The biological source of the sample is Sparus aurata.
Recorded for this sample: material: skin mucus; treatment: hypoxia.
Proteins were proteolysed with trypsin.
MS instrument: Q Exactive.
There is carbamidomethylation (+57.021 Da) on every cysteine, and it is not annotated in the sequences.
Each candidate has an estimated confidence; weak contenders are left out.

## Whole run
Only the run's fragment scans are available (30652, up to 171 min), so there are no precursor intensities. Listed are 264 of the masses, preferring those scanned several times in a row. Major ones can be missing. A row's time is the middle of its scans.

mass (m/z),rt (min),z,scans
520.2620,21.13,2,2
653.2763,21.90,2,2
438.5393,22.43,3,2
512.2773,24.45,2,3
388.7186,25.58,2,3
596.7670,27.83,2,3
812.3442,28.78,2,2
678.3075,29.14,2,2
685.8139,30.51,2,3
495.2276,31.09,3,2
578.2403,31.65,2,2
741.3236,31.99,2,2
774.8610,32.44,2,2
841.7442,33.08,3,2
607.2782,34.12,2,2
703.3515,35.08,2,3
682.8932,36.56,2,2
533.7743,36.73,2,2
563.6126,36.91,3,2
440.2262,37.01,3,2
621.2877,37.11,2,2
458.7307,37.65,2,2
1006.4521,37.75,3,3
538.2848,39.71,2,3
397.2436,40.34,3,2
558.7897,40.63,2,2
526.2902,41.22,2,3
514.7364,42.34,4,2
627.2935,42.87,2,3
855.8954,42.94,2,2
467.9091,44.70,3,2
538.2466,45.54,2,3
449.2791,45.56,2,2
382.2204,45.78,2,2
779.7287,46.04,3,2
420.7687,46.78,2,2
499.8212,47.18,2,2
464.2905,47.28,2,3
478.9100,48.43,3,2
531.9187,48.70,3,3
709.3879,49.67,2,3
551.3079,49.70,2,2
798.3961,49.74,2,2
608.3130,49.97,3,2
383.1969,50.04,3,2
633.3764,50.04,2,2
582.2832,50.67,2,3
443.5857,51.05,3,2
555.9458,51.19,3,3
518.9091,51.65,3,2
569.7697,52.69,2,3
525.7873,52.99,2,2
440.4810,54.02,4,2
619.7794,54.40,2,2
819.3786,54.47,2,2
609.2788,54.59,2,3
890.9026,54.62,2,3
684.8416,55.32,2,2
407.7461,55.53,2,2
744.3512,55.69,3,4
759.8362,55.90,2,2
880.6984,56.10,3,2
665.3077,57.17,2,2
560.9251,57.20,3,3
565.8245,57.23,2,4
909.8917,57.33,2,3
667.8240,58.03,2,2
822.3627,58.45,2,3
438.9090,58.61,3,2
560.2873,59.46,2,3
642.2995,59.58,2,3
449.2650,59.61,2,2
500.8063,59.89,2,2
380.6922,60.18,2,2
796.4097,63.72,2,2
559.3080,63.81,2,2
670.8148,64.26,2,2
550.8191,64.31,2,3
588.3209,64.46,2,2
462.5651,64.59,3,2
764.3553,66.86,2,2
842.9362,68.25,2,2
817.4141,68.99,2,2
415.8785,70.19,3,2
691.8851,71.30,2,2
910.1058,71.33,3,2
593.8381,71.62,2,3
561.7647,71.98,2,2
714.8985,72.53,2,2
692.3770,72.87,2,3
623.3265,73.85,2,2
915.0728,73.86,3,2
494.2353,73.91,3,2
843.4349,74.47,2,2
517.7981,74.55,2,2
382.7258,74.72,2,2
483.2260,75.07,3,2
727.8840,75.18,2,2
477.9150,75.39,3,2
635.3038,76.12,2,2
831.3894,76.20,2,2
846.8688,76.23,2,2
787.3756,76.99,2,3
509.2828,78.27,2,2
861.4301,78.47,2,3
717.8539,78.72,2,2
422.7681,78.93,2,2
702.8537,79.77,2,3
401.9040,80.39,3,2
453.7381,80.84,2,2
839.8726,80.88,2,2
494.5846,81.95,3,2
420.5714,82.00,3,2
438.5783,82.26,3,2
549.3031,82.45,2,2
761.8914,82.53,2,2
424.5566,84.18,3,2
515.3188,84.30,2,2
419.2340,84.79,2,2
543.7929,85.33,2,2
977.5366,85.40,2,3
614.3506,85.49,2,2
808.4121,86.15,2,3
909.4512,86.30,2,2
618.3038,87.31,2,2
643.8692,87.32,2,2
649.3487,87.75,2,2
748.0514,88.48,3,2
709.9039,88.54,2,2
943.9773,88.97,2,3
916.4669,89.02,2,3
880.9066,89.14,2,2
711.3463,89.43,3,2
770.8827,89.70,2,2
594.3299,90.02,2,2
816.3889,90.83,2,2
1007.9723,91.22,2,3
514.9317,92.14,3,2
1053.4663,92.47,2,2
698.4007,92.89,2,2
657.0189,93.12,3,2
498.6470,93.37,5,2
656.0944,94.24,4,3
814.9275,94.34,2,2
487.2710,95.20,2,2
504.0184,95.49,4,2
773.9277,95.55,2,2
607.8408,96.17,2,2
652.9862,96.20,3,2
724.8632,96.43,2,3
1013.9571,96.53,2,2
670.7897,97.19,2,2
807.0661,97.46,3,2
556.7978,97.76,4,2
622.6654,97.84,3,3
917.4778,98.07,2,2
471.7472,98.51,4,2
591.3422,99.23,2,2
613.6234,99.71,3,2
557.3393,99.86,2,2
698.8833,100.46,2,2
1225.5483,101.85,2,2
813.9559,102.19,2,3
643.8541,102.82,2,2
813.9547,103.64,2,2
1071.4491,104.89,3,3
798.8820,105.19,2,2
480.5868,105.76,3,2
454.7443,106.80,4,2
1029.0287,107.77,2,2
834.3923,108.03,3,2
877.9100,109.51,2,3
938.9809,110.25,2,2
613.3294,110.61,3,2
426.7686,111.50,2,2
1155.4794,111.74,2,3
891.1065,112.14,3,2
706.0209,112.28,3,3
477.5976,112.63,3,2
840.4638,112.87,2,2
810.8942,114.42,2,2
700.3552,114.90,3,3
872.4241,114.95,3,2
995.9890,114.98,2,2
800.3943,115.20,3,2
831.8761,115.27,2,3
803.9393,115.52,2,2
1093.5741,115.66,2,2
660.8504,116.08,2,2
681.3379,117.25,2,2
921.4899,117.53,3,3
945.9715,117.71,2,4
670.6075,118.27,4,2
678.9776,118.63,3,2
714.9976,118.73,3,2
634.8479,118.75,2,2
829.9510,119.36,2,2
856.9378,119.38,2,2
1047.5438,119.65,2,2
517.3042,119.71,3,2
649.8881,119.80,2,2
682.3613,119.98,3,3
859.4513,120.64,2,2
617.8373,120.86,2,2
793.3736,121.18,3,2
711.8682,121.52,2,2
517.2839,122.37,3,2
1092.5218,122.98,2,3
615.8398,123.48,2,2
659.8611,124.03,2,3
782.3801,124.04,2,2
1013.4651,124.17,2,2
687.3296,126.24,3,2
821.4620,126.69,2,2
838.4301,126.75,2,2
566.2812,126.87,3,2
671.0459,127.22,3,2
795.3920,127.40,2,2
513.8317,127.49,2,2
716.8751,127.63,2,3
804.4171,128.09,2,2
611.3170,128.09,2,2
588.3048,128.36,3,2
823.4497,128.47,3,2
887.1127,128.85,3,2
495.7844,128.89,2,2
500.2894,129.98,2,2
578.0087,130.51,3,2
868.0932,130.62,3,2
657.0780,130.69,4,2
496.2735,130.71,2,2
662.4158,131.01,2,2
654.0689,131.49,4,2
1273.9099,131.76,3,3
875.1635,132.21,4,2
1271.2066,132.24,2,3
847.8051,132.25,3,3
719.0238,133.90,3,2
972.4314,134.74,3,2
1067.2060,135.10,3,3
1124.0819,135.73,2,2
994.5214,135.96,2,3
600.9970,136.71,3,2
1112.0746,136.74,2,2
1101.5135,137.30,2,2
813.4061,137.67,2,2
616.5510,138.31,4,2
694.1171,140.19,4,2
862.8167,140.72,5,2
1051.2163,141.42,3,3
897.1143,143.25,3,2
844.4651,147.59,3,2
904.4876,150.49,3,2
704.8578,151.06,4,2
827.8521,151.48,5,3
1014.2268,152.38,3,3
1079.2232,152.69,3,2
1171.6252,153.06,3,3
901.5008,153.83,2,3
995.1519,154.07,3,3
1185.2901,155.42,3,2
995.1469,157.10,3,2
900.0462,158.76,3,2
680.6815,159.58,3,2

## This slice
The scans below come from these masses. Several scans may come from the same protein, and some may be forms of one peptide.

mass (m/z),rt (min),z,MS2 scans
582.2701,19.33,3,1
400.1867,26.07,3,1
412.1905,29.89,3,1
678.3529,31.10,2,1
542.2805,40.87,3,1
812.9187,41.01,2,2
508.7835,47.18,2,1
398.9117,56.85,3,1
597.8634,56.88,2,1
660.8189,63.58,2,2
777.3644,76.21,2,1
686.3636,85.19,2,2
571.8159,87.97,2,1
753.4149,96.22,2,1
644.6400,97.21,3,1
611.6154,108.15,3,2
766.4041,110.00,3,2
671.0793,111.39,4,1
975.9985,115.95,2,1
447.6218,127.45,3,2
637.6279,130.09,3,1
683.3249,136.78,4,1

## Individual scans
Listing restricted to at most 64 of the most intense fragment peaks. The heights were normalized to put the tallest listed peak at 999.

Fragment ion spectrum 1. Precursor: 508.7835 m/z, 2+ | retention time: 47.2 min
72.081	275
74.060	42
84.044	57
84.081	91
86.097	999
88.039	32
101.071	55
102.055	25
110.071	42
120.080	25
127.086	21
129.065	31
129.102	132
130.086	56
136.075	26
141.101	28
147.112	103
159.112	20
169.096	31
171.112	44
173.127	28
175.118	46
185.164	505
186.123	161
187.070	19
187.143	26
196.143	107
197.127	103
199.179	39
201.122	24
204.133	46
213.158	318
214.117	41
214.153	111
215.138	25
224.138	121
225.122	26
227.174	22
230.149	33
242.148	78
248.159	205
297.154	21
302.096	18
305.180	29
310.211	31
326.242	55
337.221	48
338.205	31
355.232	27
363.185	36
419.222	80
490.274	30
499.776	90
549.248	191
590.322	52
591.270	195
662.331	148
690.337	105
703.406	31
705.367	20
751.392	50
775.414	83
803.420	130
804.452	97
Peptide call: QLILGEDTK
P(correct): 0.99
Protein: Calpain 12 (capn12, A0A671VZW4)
Marked peaks:
- 74.06: Imm-T
- 84.04: Imm-E-H2O
- 84.08: Imm-K-NH3
- 86.10: Imm-L/I
- 88.04: Imm-D
- 101.07: a1
- 102.06: Imm-E
- 129.10: y1-H2O
- 130.09: y1-NH3
- 147.11: y1
- 171.11: internal LG
- 187.07: internal GE
- 199.18: internal LI-CO
- 214.15: a2
- 224.14: b2-H2O
- 225.12: b2-NH3
- 227.17: internal LI
- 230.15: y2-H2O
- 242.15: b2
- 248.16: y2
- 302.10: internal GED
- 337.22: b3-H2O
- 338.21: b3-NH3
- 355.23: b3
- 363.19: y3
- 499.78: precursor-H2O++
- 549.25: y5
- 662.33: y6
- 751.39: b7-H2O
- 775.41: y7

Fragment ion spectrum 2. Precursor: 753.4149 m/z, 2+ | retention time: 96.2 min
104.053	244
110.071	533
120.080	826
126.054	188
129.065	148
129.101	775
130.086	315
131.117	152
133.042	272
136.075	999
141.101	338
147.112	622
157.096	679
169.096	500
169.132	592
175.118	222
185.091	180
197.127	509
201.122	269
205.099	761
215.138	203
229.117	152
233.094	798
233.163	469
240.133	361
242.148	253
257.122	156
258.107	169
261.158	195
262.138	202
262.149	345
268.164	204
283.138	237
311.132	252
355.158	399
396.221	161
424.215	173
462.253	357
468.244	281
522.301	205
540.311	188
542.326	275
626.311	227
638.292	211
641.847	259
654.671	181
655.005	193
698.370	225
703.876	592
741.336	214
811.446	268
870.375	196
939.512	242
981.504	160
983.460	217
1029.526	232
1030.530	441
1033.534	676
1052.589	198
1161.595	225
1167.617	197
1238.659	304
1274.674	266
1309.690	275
Peptide call: VPAADLQLSYTSLK
P(correct): 0.99
Protein: Tubulin-specific chaperone E (tbce, A0A671VGP7)
Marked peaks:
- 129.10: y1-H2O
- 130.09: y1-NH3
- 136.08: Imm-Y
- 147.11: y1
- 169.13: a2
- 197.13: b2
- 240.13: internal PAA
- 258.11: internal AAD
- 268.16: b3
- 355.16: internal PAAD
- 698.37: y6
- 703.88: y13++
- 811.45: y7
- 939.51: y8
- 1052.59: y9
- 1167.62: y10
- 1238.66: y11
- 1309.69: y12
Probable co-eluting peptide: QQAIVPGQCYELEDGTSSFK (3+), giving b2 257.12, y4 468.24, b5 540.31, y6 626.31, y7 741.34, y8 870.38, y9 983.46

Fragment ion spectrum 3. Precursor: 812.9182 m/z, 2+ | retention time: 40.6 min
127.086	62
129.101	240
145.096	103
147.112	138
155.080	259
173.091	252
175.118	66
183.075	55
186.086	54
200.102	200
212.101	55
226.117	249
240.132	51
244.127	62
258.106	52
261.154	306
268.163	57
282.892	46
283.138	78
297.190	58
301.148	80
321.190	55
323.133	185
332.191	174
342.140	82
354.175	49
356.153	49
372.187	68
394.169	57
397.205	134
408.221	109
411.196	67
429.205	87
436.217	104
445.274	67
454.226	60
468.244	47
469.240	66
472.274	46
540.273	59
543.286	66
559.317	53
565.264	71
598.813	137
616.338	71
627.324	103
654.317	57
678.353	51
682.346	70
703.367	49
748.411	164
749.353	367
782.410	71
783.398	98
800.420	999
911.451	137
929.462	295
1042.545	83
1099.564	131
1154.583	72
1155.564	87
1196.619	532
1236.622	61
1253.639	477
Peptide call: ATAQGPGLEPSGNIANK
P(correct): 0.99
Protein: Filamin A (flna, A0A671TL89)
Marked peaks:
- 129.10: y1-H2O
- 145.10: a2
- 147.11: y1
- 155.08: b2-H2O
- 173.09: b2
- 186.09: internal QG
- 200.10: internal AQ
- 212.10: internal GPG
- 226.12: b3-H2O
- 244.13: b3
- 261.15: y2
- 268.16: internal PGL
- 283.14: internal QGP
- 301.15: internal TAQ
- 332.19: y3
- 354.18: b4-H2O
- 356.15: internal PSGN
- 372.19: b4
- 397.21: internal PGLE
- 411.20: b5-H2O
- 429.21: b5
- 445.27: y4
- 469.24: internal PSGNI
- 540.27: internal PSGNIA
- 559.32: y5
- 565.26: b7-H2O
- 598.81: y12++
- 616.34: y6
- 627.32: y13++
- 678.35: b8-H2O
- 682.35: y14-H2O++
- 703.37: y7
- 782.41: y8-H2O
- 783.40: y8-NH3
- 800.42: y8
- 911.45: y9-H2O
- 929.46: y9
- 1042.55: y10
- 1099.56: y11
- 1196.62: y12
- 1236.62: y13-NH3
- 1253.64: y13

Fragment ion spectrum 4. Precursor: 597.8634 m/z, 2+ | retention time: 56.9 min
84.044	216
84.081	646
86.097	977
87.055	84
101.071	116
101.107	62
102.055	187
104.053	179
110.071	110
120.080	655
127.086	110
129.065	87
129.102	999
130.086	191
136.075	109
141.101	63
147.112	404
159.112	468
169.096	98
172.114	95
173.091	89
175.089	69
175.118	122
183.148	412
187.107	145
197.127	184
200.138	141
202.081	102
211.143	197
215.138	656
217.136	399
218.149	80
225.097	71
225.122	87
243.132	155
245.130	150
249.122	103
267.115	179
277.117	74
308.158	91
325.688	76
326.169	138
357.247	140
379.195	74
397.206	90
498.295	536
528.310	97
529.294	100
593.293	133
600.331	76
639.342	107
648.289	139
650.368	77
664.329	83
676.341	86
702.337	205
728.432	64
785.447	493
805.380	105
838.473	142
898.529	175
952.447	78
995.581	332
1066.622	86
Peptide call: KAPLGSIGNPIK
P(correct): 0.99
Protein: Calpain 12 (capn12, A0A671VZW4)
Marked peaks:
- 84.08: Imm-K-NH3
- 86.10: Imm-L/I
- 87.06: Imm-N
- 101.11: a1
- 129.10: y1-H2O
- 130.09: y1-NH3
- 147.11: y1
- 200.14: b2
- 357.25: y3
- 498.30: y10++
- 528.31: y5
- 728.43: y7
- 785.45: y8
- 838.47: b9
- 898.53: y9
- 995.58: y10
- 1066.62: y11

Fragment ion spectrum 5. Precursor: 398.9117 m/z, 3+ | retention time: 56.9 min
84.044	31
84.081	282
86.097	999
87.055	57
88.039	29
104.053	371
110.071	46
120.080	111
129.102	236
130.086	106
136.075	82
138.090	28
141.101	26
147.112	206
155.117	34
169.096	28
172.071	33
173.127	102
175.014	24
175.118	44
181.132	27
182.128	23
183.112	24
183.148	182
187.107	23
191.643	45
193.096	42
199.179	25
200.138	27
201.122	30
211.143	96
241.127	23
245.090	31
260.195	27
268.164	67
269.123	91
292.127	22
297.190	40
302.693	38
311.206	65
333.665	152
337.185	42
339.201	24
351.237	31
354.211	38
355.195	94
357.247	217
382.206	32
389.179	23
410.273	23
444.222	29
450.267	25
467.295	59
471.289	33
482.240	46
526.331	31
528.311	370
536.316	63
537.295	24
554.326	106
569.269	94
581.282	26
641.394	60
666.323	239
Same neutral mass as scan 4, at another charge and at about the same time. Recurring here: scan 4's b2, y1, y3 and y5.
Peptide call: KAPLGSIGNPIK
P(correct): 0.99
Protein: Calpain 12 (capn12, A0A671VZW4)
Marked peaks:
- 84.08: Imm-K-NH3
- 86.10: Imm-L/I
- 87.06: Imm-N
- 129.10: y1-H2O
- 130.09: y1-NH3
- 141.10: internal AP-CO
- 147.11: y1
- 169.10: internal AP
- 172.07: internal GN
- 173.13: internal SI-CO
- 182.13: b2-H2O
- 183.11: b2-NH3
- 183.15: internal PL-CO
- 200.14: b2
- 201.12: internal SI
- 211.14: internal PL
- 260.20: y2
- 268.16: internal PLG
- 269.12: internal GNP
- 297.19: b3
- 339.20: internal APLG
- 355.20: internal PLGS
- 357.25: y3
- 382.21: internal IGNP
- 410.27: b4
- 450.27: b5-NH3
- 467.30: b5
- 471.29: y4
- 526.33: a6
- 528.31: y5
- 536.32: b6-H2O
- 537.30: b6-NH3
- 554.33: b6
- 641.39: y6

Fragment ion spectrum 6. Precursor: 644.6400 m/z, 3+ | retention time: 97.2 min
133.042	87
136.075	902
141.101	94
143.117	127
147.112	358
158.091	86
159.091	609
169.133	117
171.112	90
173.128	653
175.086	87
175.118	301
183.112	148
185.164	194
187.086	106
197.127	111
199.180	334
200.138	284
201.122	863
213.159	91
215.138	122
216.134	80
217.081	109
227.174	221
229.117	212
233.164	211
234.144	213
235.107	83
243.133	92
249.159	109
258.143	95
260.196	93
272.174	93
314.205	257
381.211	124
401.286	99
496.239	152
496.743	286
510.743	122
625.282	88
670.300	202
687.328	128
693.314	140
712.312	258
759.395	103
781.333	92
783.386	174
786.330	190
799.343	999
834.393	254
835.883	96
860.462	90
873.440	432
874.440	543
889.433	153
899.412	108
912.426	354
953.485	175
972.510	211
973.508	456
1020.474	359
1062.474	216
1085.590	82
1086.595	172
Peptide call: KKEDGEFWISSEDFSK
P(correct): 0.99
Protein: Calpain 12 (capn12, A0A671VZW4)
Marked peaks:
- 147.11: y1
- 159.09: Imm-W
- 216.13: y2-H2O
- 234.14: y2
- 381.21: y3
- 496.24: y4
- 510.74: b8++
- 625.28: y5
- 670.30: b6-NH3
- 687.33: b6
- 712.31: y6
- 781.33: y7-H2O
- 799.34: y7
- 834.39: b7
- 912.43: y8
- 1020.47: b8
Probable co-eluting peptide: SLLVNNEDLLR (2+), giving y1 175.12, b2 201.12, b3 314.21, y3 401.29, y6 759.40, y7 873.44, y8 972.51, y9 1085.59

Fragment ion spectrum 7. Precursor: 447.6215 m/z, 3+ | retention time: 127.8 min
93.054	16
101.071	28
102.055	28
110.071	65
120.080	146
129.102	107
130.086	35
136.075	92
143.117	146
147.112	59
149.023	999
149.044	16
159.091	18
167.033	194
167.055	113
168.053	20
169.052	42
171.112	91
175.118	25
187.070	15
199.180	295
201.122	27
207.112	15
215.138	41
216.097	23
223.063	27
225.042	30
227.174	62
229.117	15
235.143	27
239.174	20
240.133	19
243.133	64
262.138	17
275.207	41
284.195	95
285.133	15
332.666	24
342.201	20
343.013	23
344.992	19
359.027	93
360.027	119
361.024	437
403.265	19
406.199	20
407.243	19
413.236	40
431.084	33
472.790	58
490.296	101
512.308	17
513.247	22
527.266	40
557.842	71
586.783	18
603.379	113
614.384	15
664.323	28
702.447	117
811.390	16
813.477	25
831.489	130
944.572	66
Peptide call: LIGLLEVLSQKK
P(correct): 0.99
Protein: Filamin A (flna, A0A671TL89)
Marked peaks:
- 101.07: Imm-Q
- 102.06: Imm-E
- 129.10: y1-H2O
- 130.09: y1-NH3
- 147.11: y1
- 199.18: a2
- 227.17: b2
- 275.21: y2
- 284.20: b3
- 342.20: internal LEV
- 403.27: y3
- 407.24: y7-H2O++
- 413.24: internal GLLE
- 472.79: y8++
- 490.30: y4
- 557.84: y10++
- 603.38: y5
- 614.38: y11++
- 702.45: y6
- 813.48: y7-H2O
- 831.49: y7
- 944.57: y8

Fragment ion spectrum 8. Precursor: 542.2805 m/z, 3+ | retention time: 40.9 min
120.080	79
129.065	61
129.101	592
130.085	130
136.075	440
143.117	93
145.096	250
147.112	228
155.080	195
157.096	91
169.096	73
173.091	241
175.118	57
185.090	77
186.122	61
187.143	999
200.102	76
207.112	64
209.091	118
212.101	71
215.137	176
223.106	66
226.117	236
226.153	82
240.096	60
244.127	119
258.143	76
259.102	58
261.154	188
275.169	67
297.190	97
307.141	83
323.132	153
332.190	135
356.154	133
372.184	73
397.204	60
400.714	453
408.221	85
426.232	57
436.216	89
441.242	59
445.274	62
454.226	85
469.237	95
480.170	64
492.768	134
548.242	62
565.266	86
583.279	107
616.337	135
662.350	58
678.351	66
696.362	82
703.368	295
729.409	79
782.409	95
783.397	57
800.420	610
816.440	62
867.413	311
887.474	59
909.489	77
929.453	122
The same neutral mass as scan 3, in a different charge state and at about the same time. The peaks in common include that scan's y1, y2, y3, y4, y6, y7, y8 and y9.
Peptide call: ATAQGPGLEPSGNIANK
P(correct): 0.99
Protein: Filamin A (flna, A0A671TL89)
Marked peaks:
- 129.10: y1-H2O
- 130.09: y1-NH3
- 145.10: a2
- 147.11: y1
- 155.08: b2-H2O
- 157.10: internal PS-CO
- 173.09: b2
- 185.09: internal PS
- 200.10: internal AQ
- 212.10: internal GPG
- 226.12: b3-H2O
- 244.13: b3
- 259.10: internal SGN
- 261.15: y2
- 332.19: y3
- 356.15: internal PSGN
- 372.18: b4
- 397.20: internal PGLE
- 400.71: y8++
- 445.27: y4
- 469.24: internal PSGNI
- 565.27: b7-H2O
- 583.28: b7
- 616.34: y6
- 678.35: b8-H2O
- 696.36: b8
- 703.37: y7
- 782.41: y8-H2O
- 783.40: y8-NH3
- 800.42: y8
- 929.45: y9

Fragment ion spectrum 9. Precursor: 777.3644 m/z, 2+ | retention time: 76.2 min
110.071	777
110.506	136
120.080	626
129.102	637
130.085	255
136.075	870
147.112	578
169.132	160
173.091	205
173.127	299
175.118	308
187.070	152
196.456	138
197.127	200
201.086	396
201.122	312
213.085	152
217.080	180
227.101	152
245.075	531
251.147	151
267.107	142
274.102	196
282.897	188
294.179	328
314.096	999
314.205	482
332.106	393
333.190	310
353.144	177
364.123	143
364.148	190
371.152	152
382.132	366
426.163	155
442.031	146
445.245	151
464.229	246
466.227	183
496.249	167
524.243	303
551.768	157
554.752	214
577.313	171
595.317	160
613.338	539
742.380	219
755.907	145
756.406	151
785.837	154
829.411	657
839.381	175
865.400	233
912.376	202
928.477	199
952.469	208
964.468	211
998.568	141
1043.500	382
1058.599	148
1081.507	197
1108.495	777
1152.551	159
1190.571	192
Peptide call: AEYFDVSEPVQNR
P(correct): 0.99
Protein: Pre-mRNA-splicing factor SYF1 (XAB2, A0A671XFX3)
Marked peaks:
- 120.08: Imm-F
- 136.08: Imm-Y
- 173.09: a2
- 175.12: y1
- 201.09: b2
- 364.15: b3
- 426.16: internal YFD
- 613.34: y5
- 742.38: y6
- 829.41: y7
- 928.48: y8
- 1043.50: y9
- 1190.57: y10

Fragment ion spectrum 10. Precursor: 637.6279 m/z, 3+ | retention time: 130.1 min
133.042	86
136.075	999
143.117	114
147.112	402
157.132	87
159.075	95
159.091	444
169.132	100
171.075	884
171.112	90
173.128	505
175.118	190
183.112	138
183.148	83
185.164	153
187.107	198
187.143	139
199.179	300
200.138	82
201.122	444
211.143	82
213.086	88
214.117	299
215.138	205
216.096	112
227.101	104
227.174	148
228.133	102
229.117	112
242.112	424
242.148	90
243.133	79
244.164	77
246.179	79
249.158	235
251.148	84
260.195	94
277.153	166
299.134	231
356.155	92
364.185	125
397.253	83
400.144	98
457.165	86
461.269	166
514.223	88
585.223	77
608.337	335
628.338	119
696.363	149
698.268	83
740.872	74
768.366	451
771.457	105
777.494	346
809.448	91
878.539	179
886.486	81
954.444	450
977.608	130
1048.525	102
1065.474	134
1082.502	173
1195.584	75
Peptide call: (ac)-AGAGGGTSDLQWCFSQVK
P(correct): 0.99
Protein: Serine/threonine-protein phosphatase 2A 55 kDa regulatory subunit B (A0A671XV86)
Marked peaks:
- 133.04: Imm-C(cam)
- 147.11: y1
- 159.09: Imm-W
- 171.08: b2
- 214.12: a3
- 216.10: internal GGT
- 242.11: b3
- 246.18: y2
- 299.13: b4
- 356.16: b5
- 461.27: y4
- 514.22: b7
- 608.34: y5
- 698.27: b9-H2O
- 768.37: y6
- 954.44: y7
- 1065.47: y8-NH3
- 1082.50: y8
- 1195.58: y9
Probable co-eluting peptide: DIKPQNLLVDPETAILK (3+), giving b2 229.12, y2 260.20, b6 696.36, y7 771.46, b7 809.45, y8 886.49

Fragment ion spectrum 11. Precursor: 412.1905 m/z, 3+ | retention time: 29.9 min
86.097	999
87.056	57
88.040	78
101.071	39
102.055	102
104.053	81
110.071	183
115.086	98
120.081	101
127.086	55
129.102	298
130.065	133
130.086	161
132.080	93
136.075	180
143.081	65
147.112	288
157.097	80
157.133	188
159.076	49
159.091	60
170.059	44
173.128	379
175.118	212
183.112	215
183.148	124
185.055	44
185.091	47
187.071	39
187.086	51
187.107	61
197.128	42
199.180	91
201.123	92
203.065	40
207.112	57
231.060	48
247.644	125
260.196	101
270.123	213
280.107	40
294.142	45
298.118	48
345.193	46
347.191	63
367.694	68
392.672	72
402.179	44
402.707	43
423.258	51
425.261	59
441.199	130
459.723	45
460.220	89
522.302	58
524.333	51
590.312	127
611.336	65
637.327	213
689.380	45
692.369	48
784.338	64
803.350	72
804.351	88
Peptide call: EWDDVDKAEK
P(correct): 0.99
Protein: Calpain 12 (capn12, A0A671VZW4)
Marked peaks:
- 88.04: Imm-D
- 102.06: a1
- 129.10: y1-H2O
- 130.09: y1-NH3
- 147.11: y1
- 159.09: Imm-W
- 298.12: b2-H2O
- 345.19: y6++
- 347.19: y3
- 402.71: y7++
- 460.22: y8++
- 590.31: y5
- 689.38: y6

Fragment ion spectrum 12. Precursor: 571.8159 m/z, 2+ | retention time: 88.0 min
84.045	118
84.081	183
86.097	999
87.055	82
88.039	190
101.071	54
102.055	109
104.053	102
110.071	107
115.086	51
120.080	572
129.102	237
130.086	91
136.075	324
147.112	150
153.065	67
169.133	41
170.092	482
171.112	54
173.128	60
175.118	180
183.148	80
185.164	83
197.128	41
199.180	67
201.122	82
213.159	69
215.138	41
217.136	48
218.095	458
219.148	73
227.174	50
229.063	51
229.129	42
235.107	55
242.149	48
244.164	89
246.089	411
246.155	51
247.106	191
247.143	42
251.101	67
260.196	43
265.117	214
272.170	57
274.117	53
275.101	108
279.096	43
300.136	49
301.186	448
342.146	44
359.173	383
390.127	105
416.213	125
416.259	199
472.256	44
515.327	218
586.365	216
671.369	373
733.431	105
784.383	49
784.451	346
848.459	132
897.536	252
Peptide call: NMLLVGVDGPK
P(correct): 0.99
Protein: Filamin A (flna, A0A671TL89)
Marked peaks:
- 84.08: Imm-K-NH3
- 86.10: Imm-L/I
- 87.06: a1
- 88.04: Imm-D
- 104.05: Imm-M
- 129.10: y1-H2O
- 130.09: y1-NH3
- 147.11: y1
- 185.16: internal LV-CO
- 199.18: internal LL-CO
- 213.16: internal LV
- 218.10: a2
- 227.17: internal LL
- 229.06: b2-NH3
- 244.16: y2
- 246.09: b2
- 301.19: y3
- 342.15: b3-NH3
- 359.17: b3
- 416.21: y4
- 472.26: b4
- 671.37: y7
- 784.45: y8
- 897.54: y9
Probable co-eluting peptide: EYDFAVAVAR (2+), giving y1 175.12, y2 246.16, y4 416.26, y5 515.33, y6 586.37, y7 733.43, y8 848.46

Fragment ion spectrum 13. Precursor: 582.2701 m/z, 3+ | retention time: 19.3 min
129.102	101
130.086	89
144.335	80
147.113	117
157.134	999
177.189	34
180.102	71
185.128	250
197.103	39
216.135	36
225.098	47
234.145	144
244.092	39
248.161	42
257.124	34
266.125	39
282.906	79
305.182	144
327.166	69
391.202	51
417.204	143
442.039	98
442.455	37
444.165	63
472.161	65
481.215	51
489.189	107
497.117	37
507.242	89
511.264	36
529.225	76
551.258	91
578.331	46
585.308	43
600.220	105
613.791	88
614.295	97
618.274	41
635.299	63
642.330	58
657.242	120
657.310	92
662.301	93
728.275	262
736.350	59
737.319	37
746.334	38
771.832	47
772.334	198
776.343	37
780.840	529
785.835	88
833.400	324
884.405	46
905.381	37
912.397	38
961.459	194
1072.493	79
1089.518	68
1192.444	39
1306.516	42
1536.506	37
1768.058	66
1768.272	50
Peptide call: AISCSHQGAPTQSDASK
P(correct): 0.99
Protein: Filamin A (flna, A0A671TL89)
Marked peaks:
- 129.10: y1-H2O
- 130.09: y1-NH3
- 147.11: y1
- 157.13: a2
- 185.13: b2
- 197.10: internal SH-CO
- 216.14: y2-H2O
- 225.10: internal SH
- 234.15: y2
- 257.12: internal QGA
- 266.13: internal HQ
- 305.18: y3
- 327.17: internal PTQ
- 417.20: y8++
- 472.16: internal SCSH
- 507.24: y5
- 529.23: internal PTQSD
- 613.79: y12++
- 614.30: y12++ M+1
- 618.27: y6-NH3
- 635.30: y6
- 657.31: y13++
- 736.35: y7
- 737.32: y14++
- 771.83: y15-H2O++
- 780.84: y15++
- 833.40: y8
- 884.41: a9
- 912.40: b9
- 961.46: y10
- 1072.49: y11-NH3
- 1089.52: y11

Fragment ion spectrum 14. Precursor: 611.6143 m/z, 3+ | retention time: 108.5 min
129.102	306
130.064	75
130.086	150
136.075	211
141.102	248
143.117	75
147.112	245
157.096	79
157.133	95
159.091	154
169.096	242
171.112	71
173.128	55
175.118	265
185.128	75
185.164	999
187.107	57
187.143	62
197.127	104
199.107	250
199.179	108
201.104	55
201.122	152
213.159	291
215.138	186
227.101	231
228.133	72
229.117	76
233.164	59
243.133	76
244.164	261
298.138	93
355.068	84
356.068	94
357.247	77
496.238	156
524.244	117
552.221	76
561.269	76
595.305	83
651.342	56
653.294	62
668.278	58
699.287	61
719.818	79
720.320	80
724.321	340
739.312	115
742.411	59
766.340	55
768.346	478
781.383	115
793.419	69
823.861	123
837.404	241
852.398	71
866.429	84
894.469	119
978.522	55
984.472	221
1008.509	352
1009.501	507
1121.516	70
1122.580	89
Peptide call: APEPMGEHFIAESFDR
P(correct): 0.99
Protein: Calnexin (CANX, A0A671UDM8)
Marked peaks:
- 141.10: a2
- 169.10: b2
- 175.12: y1
- 298.14: b3
- 524.24: y4
- 552.22: internal PMGEH
- 561.27: y9++
- 699.29: internal PMGEHF
- 719.82: y12++
- 720.32: y12++ M+1
- 724.32: y6
- 768.35: y13++
- 823.86: y14-H2O++
- 837.40: y7
- 984.47: y8

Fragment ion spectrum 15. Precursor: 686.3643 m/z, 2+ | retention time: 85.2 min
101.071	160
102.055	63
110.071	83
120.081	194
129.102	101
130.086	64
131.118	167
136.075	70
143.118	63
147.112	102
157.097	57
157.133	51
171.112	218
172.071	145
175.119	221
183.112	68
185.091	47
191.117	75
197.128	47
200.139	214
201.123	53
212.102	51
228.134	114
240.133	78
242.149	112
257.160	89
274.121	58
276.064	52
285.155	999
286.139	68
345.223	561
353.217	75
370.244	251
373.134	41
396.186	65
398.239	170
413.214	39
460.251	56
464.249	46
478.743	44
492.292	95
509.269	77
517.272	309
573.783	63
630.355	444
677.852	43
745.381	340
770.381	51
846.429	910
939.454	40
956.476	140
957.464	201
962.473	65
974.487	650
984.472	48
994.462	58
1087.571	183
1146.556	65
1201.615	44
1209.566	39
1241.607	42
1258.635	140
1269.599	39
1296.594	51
Peptide call: IGNLQTDLGDGLR
P(correct): 0.99
Protein: Filamin A (flna, A0A671TL89)
Marked peaks:
- 101.07: Imm-Q
- 143.12: a2
- 171.11: b2
- 172.07: internal GN
- 175.12: y1
- 200.14: internal NL-CO
- 228.13: internal NL
- 242.15: internal LQ
- 257.16: a3
- 285.16: b3
- 286.14: internal DLG
- 345.22: y3
- 370.24: a4
- 398.24: b4
- 413.21: internal GNLQ
- 460.25: y4
- 478.74: y9-H2O++
- 509.27: b5-NH3
- 517.27: y5
- 630.36: y6
- 677.85: precursor-NH3++
- 745.38: y7
- 846.43: y8
- 956.48: y9-H2O
- 957.46: y9-NH3
- 974.49: y9
- 1087.57: y10
- 1201.62: y11
- 1241.61: y12-NH3
- 1258.64: y12
Probable co-eluting peptide: LCDEQLSSQSHYDFGLR (3+), giving b2 274.12, y4 492.29, y6 770.38, y10 1209.57, y11 1296.59

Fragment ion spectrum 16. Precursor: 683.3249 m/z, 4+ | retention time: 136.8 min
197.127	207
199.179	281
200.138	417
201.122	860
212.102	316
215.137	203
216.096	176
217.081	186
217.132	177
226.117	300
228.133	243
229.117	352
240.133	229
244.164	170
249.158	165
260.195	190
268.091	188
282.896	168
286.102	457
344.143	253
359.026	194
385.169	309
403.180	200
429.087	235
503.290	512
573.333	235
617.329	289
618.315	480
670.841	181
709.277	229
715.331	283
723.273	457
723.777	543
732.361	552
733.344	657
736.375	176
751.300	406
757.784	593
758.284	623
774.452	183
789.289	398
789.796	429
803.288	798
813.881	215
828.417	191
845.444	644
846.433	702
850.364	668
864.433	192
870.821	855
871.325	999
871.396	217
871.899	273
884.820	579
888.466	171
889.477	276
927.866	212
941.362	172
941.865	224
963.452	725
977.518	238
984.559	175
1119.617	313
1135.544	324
Peptide call: EKPFGETSLDGDNPEHIQWVFER
P(correct): 0.90
Protein: NEDD8-activating enzyme E1 catalytic subunit (UBA3, A0A671UFP8)
Marked peaks:
- 226.12: y3++
- 240.13: b2-H2O
- 670.84: y10++
- 736.38: y5
- 813.88: y13++
- 864.43: y6
- 871.40: y14++
- 871.90: y14++ M+1
- 977.52: y7

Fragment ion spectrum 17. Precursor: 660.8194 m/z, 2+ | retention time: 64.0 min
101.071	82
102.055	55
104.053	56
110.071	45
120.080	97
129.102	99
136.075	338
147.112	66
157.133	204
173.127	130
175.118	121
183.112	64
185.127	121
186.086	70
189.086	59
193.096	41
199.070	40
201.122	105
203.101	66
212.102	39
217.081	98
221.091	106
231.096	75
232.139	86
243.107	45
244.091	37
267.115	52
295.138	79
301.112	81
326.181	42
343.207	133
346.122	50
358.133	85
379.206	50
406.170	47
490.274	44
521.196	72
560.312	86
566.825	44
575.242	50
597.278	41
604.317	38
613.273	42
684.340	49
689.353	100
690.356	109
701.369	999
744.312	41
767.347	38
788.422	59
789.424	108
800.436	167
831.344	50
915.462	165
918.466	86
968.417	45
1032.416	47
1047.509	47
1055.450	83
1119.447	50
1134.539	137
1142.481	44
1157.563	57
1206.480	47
Peptide call: YGGQDVPNFPAR
P(correct): 0.99
Protein: Filamin A (flna, A0A671TL89)
Marked peaks:
- 101.07: Imm-Q
- 120.08: Imm-F
- 136.08: Imm-Y
- 175.12: y1
- 186.09: internal GQ
- 193.10: a2
- 212.10: internal PN
- 221.09: b2
- 243.11: internal GGQ
- 244.09: internal QD
- 301.11: internal GQD
- 326.18: y3-NH3
- 343.21: y3
- 358.13: internal GGQD
- 406.17: b4
- 490.27: y4
- 521.20: b5
- 604.32: y5
- 684.34: y6-NH3
- 701.37: y6
- 800.44: y7
- 915.46: y8
- 1157.56: y11

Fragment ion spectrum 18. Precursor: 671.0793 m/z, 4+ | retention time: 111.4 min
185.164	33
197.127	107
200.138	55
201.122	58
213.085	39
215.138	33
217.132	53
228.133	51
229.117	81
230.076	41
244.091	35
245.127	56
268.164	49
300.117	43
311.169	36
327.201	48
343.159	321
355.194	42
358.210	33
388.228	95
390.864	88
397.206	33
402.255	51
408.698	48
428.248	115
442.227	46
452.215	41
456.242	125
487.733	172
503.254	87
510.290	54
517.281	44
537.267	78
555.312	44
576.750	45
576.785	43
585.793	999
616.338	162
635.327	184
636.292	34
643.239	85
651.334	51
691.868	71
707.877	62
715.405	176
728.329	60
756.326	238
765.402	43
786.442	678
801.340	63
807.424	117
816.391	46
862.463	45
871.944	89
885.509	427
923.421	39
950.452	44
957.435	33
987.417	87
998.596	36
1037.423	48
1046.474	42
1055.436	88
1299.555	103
Peptide call: FNDEHIPDSPFIVPVASPSDDARR
P(correct): 0.99
Protein: Filamin A (flna, A0A671TL89)
Marked peaks:
- 268.16: internal PVA
- 300.12: internal PDS
- 355.19: internal PVAS
- 358.21: internal PFI
- 390.86: y11+++
- 402.26: y3
- 408.70: y7++
- 452.22: y8++
- 487.73: y9++
- 517.28: y4
- 537.27: y10++
- 576.75: b10++
- 576.79: y11-H2O++
- 585.79: y11++
- 635.33: y12++
- 643.24: b5
- 691.87: y13++
- 728.33: a6
- 756.33: b6
- 765.40: y14++
- 816.39: y7
- 957.44: y9-NH3
- 1037.42: b9-H2O
- 1055.44: b9
- 1299.56: b11
Probable co-eluting peptide: LDNLVAVIDVNR (2+), giving b2 229.12, b3 343.16, y3 388.23, b4 456.24, y4 503.25, b5 555.31, y5 616.34, y6 715.41, y7 786.44, y8 885.51, y9 998.60

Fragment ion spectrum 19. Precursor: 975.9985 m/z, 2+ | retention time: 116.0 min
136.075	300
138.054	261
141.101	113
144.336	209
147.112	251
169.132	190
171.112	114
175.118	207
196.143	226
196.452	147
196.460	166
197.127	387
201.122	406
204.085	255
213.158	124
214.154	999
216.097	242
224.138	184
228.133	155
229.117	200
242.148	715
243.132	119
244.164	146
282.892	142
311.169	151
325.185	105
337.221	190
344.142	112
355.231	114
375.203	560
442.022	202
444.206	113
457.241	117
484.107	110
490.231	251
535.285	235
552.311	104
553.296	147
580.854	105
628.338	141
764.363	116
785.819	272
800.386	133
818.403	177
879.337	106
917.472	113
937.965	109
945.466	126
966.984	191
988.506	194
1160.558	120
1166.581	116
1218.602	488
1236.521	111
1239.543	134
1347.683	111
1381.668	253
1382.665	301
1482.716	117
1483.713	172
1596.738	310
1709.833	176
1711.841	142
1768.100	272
Peptide call: QIINTYTEAVQTVDPMK
P(correct): 0.99
Protein: Pre-mRNA-splicing factor SYF1 (XAB2, A0A671XFX3)
Marked peaks:
- 136.08: Imm-Y
- 147.11: y1
- 171.11: internal AV
- 201.12: internal TV
- 214.15: a2
- 216.10: internal NT
- 224.14: b2-H2O
- 228.13: internal IN
- 242.15: b2
- 337.22: b3-H2O
- 355.23: b3
- 375.20: y3
- 444.21: internal QTVD
- 490.23: y4
- 552.31: b5-H2O
- 553.30: b5-NH3
- 800.39: y7-H2O
- 818.40: y7
- 917.47: y8
- 945.47: b8-H2O
- 966.98: precursor-H2O++
- 988.51: y9
- 1218.60: y11
- 1381.67: y12
- 1382.67: y12 M+1
- 1482.72: y13
- 1483.71: y13 M+1
- 1596.74: y14
- 1709.83: y15

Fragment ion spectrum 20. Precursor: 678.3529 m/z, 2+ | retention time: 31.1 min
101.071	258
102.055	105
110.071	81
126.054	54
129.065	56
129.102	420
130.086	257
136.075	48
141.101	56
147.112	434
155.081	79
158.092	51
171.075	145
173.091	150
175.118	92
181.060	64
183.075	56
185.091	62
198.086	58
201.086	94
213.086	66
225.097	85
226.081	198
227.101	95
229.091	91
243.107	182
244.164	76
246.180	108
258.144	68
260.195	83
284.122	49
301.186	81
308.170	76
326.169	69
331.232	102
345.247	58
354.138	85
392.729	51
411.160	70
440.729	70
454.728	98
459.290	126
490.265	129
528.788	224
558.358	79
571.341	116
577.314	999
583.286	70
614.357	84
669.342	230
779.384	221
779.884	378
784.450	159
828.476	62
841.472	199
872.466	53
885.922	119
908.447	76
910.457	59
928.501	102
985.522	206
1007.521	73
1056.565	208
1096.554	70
Peptide call: QNQGSGPEVQALK
P(correct): 0.90
Protein: Protein Hook homolog 3 (HOOK3, A0A671XCD0)
Marked peaks:
- 101.07: a1
- 102.06: Imm-E
- 129.10: y1-H2O
- 130.09: y1-NH3
- 147.11: y1
- 225.10: b2-H2O
- 226.08: b2-NH3
- 243.11: b2
- 260.20: y2
- 284.12: internal GPE
- 326.17: internal PEV
- 331.23: y3
- 354.14: b3-NH3
- 392.73: y7++
- 411.16: b4-NH3
- 459.29: y4
- 558.36: y5
- 669.34: precursor-H2O++
- 784.45: y7
- 841.47: y8
- 928.50: y9
- 985.52: y10
- 1096.55: y11-NH3

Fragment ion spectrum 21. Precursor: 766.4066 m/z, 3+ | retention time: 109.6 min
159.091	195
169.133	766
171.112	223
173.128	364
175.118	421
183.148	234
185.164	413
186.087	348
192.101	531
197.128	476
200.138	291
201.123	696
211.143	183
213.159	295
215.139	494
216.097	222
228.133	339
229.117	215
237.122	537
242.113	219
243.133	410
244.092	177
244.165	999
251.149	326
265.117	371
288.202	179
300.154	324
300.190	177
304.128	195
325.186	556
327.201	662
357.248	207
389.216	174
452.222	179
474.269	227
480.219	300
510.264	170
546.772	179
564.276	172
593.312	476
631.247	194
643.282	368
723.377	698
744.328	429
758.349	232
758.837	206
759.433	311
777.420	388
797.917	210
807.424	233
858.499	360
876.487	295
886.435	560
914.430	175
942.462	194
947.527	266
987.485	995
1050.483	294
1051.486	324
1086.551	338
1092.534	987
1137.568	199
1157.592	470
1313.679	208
Peptide call: YTPVQQGPLGVAVTYGGDHIPK
P(correct): 0.90
Protein: Filamin A (flna, A0A671TL89)
Marked peaks:
- 228.13: internal GVA
- 237.12: a2
- 244.17: y2
- 265.12: b2
- 325.19: internal PVQ
- 327.20: internal GVAV
- 357.25: y3
- 510.26: internal PVQQG
- 723.38: y7
- 886.44: y8
- 987.49: y9
- 1086.55: y10
- 1157.59: y11
- 1313.68: y13

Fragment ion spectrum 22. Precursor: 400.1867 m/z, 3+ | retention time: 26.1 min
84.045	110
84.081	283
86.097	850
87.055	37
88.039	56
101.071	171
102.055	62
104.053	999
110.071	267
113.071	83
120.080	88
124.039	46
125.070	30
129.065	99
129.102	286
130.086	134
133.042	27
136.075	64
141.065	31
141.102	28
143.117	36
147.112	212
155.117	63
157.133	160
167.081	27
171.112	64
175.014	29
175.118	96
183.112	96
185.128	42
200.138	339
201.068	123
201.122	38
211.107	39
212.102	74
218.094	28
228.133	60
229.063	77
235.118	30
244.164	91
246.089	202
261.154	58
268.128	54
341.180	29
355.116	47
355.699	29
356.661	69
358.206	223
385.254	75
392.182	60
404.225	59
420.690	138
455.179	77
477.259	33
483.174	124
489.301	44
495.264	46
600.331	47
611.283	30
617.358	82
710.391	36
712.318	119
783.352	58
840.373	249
Peptide call: MNIGAGCHPNK
P(correct): 0.99
Protein: Filamin A (flna, A0A671TL89)
Marked peaks:
- 84.08: Imm-K-NH3
- 86.10: Imm-L/I
- 87.06: Imm-N
- 101.07: internal GA-CO
- 104.05: Imm-M
- 110.07: Imm-H
- 129.07: internal GA
- 129.10: y1-H2O
- 130.09: y1-NH3
- 133.04: Imm-C(cam)
- 143.12: internal IG-CO
- 147.11: y1
- 171.11: internal IG
- 200.14: internal NI-CO
- 212.10: internal PN
- 218.09: a2
- 228.13: internal NI
- 229.06: b2-NH3
- 235.12: internal HP
- 246.09: b2
- 261.15: y2
- 341.18: y3-NH3
- 355.12: internal GCH
- 356.66: y6++
- 358.21: y3
- 392.18: y7++
- 420.69: y8++
- 495.26: y4
- 712.32: y6
- 783.35: y7
- 840.37: y8

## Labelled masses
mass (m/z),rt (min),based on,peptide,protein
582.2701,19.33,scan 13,AISCSHQGAPTQSDASK,flna
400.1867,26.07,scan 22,MNIGAGCHPNK,flna
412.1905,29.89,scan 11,EWDDVDKAEK,capn12
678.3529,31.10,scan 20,QNQGSGPEVQALK,HOOK3
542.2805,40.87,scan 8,ATAQGPGLEPSGNIANK,flna
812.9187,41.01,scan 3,ATAQGPGLEPSGNIANK,flna
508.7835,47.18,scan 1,QLILGEDTK,capn12
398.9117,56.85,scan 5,KAPLGSIGNPIK,capn12
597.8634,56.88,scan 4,KAPLGSIGNPIK,capn12
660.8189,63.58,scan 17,YGGQDVPNFPAR,flna
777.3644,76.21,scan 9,AEYFDVSEPVQNR,XAB2
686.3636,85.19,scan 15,IGNLQTDLGDGLR,flna
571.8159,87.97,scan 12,NMLLVGVDGPK,flna
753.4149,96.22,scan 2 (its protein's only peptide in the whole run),VPAADLQLSYTSLK,tbce (rests on one peptide)
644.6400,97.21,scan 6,KKEDGEFWISSEDFSK,capn12
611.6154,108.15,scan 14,APEPMGEHFIAESFDR,CANX
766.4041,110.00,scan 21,YTPVQQGPLGVAVTYGGDHIPK,flna
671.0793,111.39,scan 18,FNDEHIPDSPFIVPVASPSDDARR,flna
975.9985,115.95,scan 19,QIINTYTEAVQTVDPMK,XAB2
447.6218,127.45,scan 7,LIGLLEVLSQKK,flna
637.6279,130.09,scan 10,(ac)-AGAGGGTSDLQWCFSQVK,Serine/threonine-protein phosphatase 2A 55 kDa regulatory subunit B (A0A671XV86)
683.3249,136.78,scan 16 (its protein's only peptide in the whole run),EKPFGETSLDGDNPEHIQWVFER,UBA3 (rests on one peptide)

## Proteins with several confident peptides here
- Scans 1, 4, 5, 6 and 11: 4 peptides of Calpain 12 (capn12, A0A671VZW4). These scans cover residues 16-27, 302-311, 318-333 and 613-621 of its 733 residues.
- Scans 3, 7, 8, 12, 13, 15, 17, 18, 21 and 22: 9 peptides of Filamin A (flna, A0A671TL89). These scans cover residues 63-87, 384-400, 763-773, 939-960, 1168-1179, 2228-2251, 2458-2474 and 2503-2513 of its 2561 residues.
- Scans 9 and 19: 2 peptides of Pre-mRNA-splicing factor SYF1 (XAB2, A0A671XFX3). These scans cover residues 395-411 and 489-501 of its 855 residues.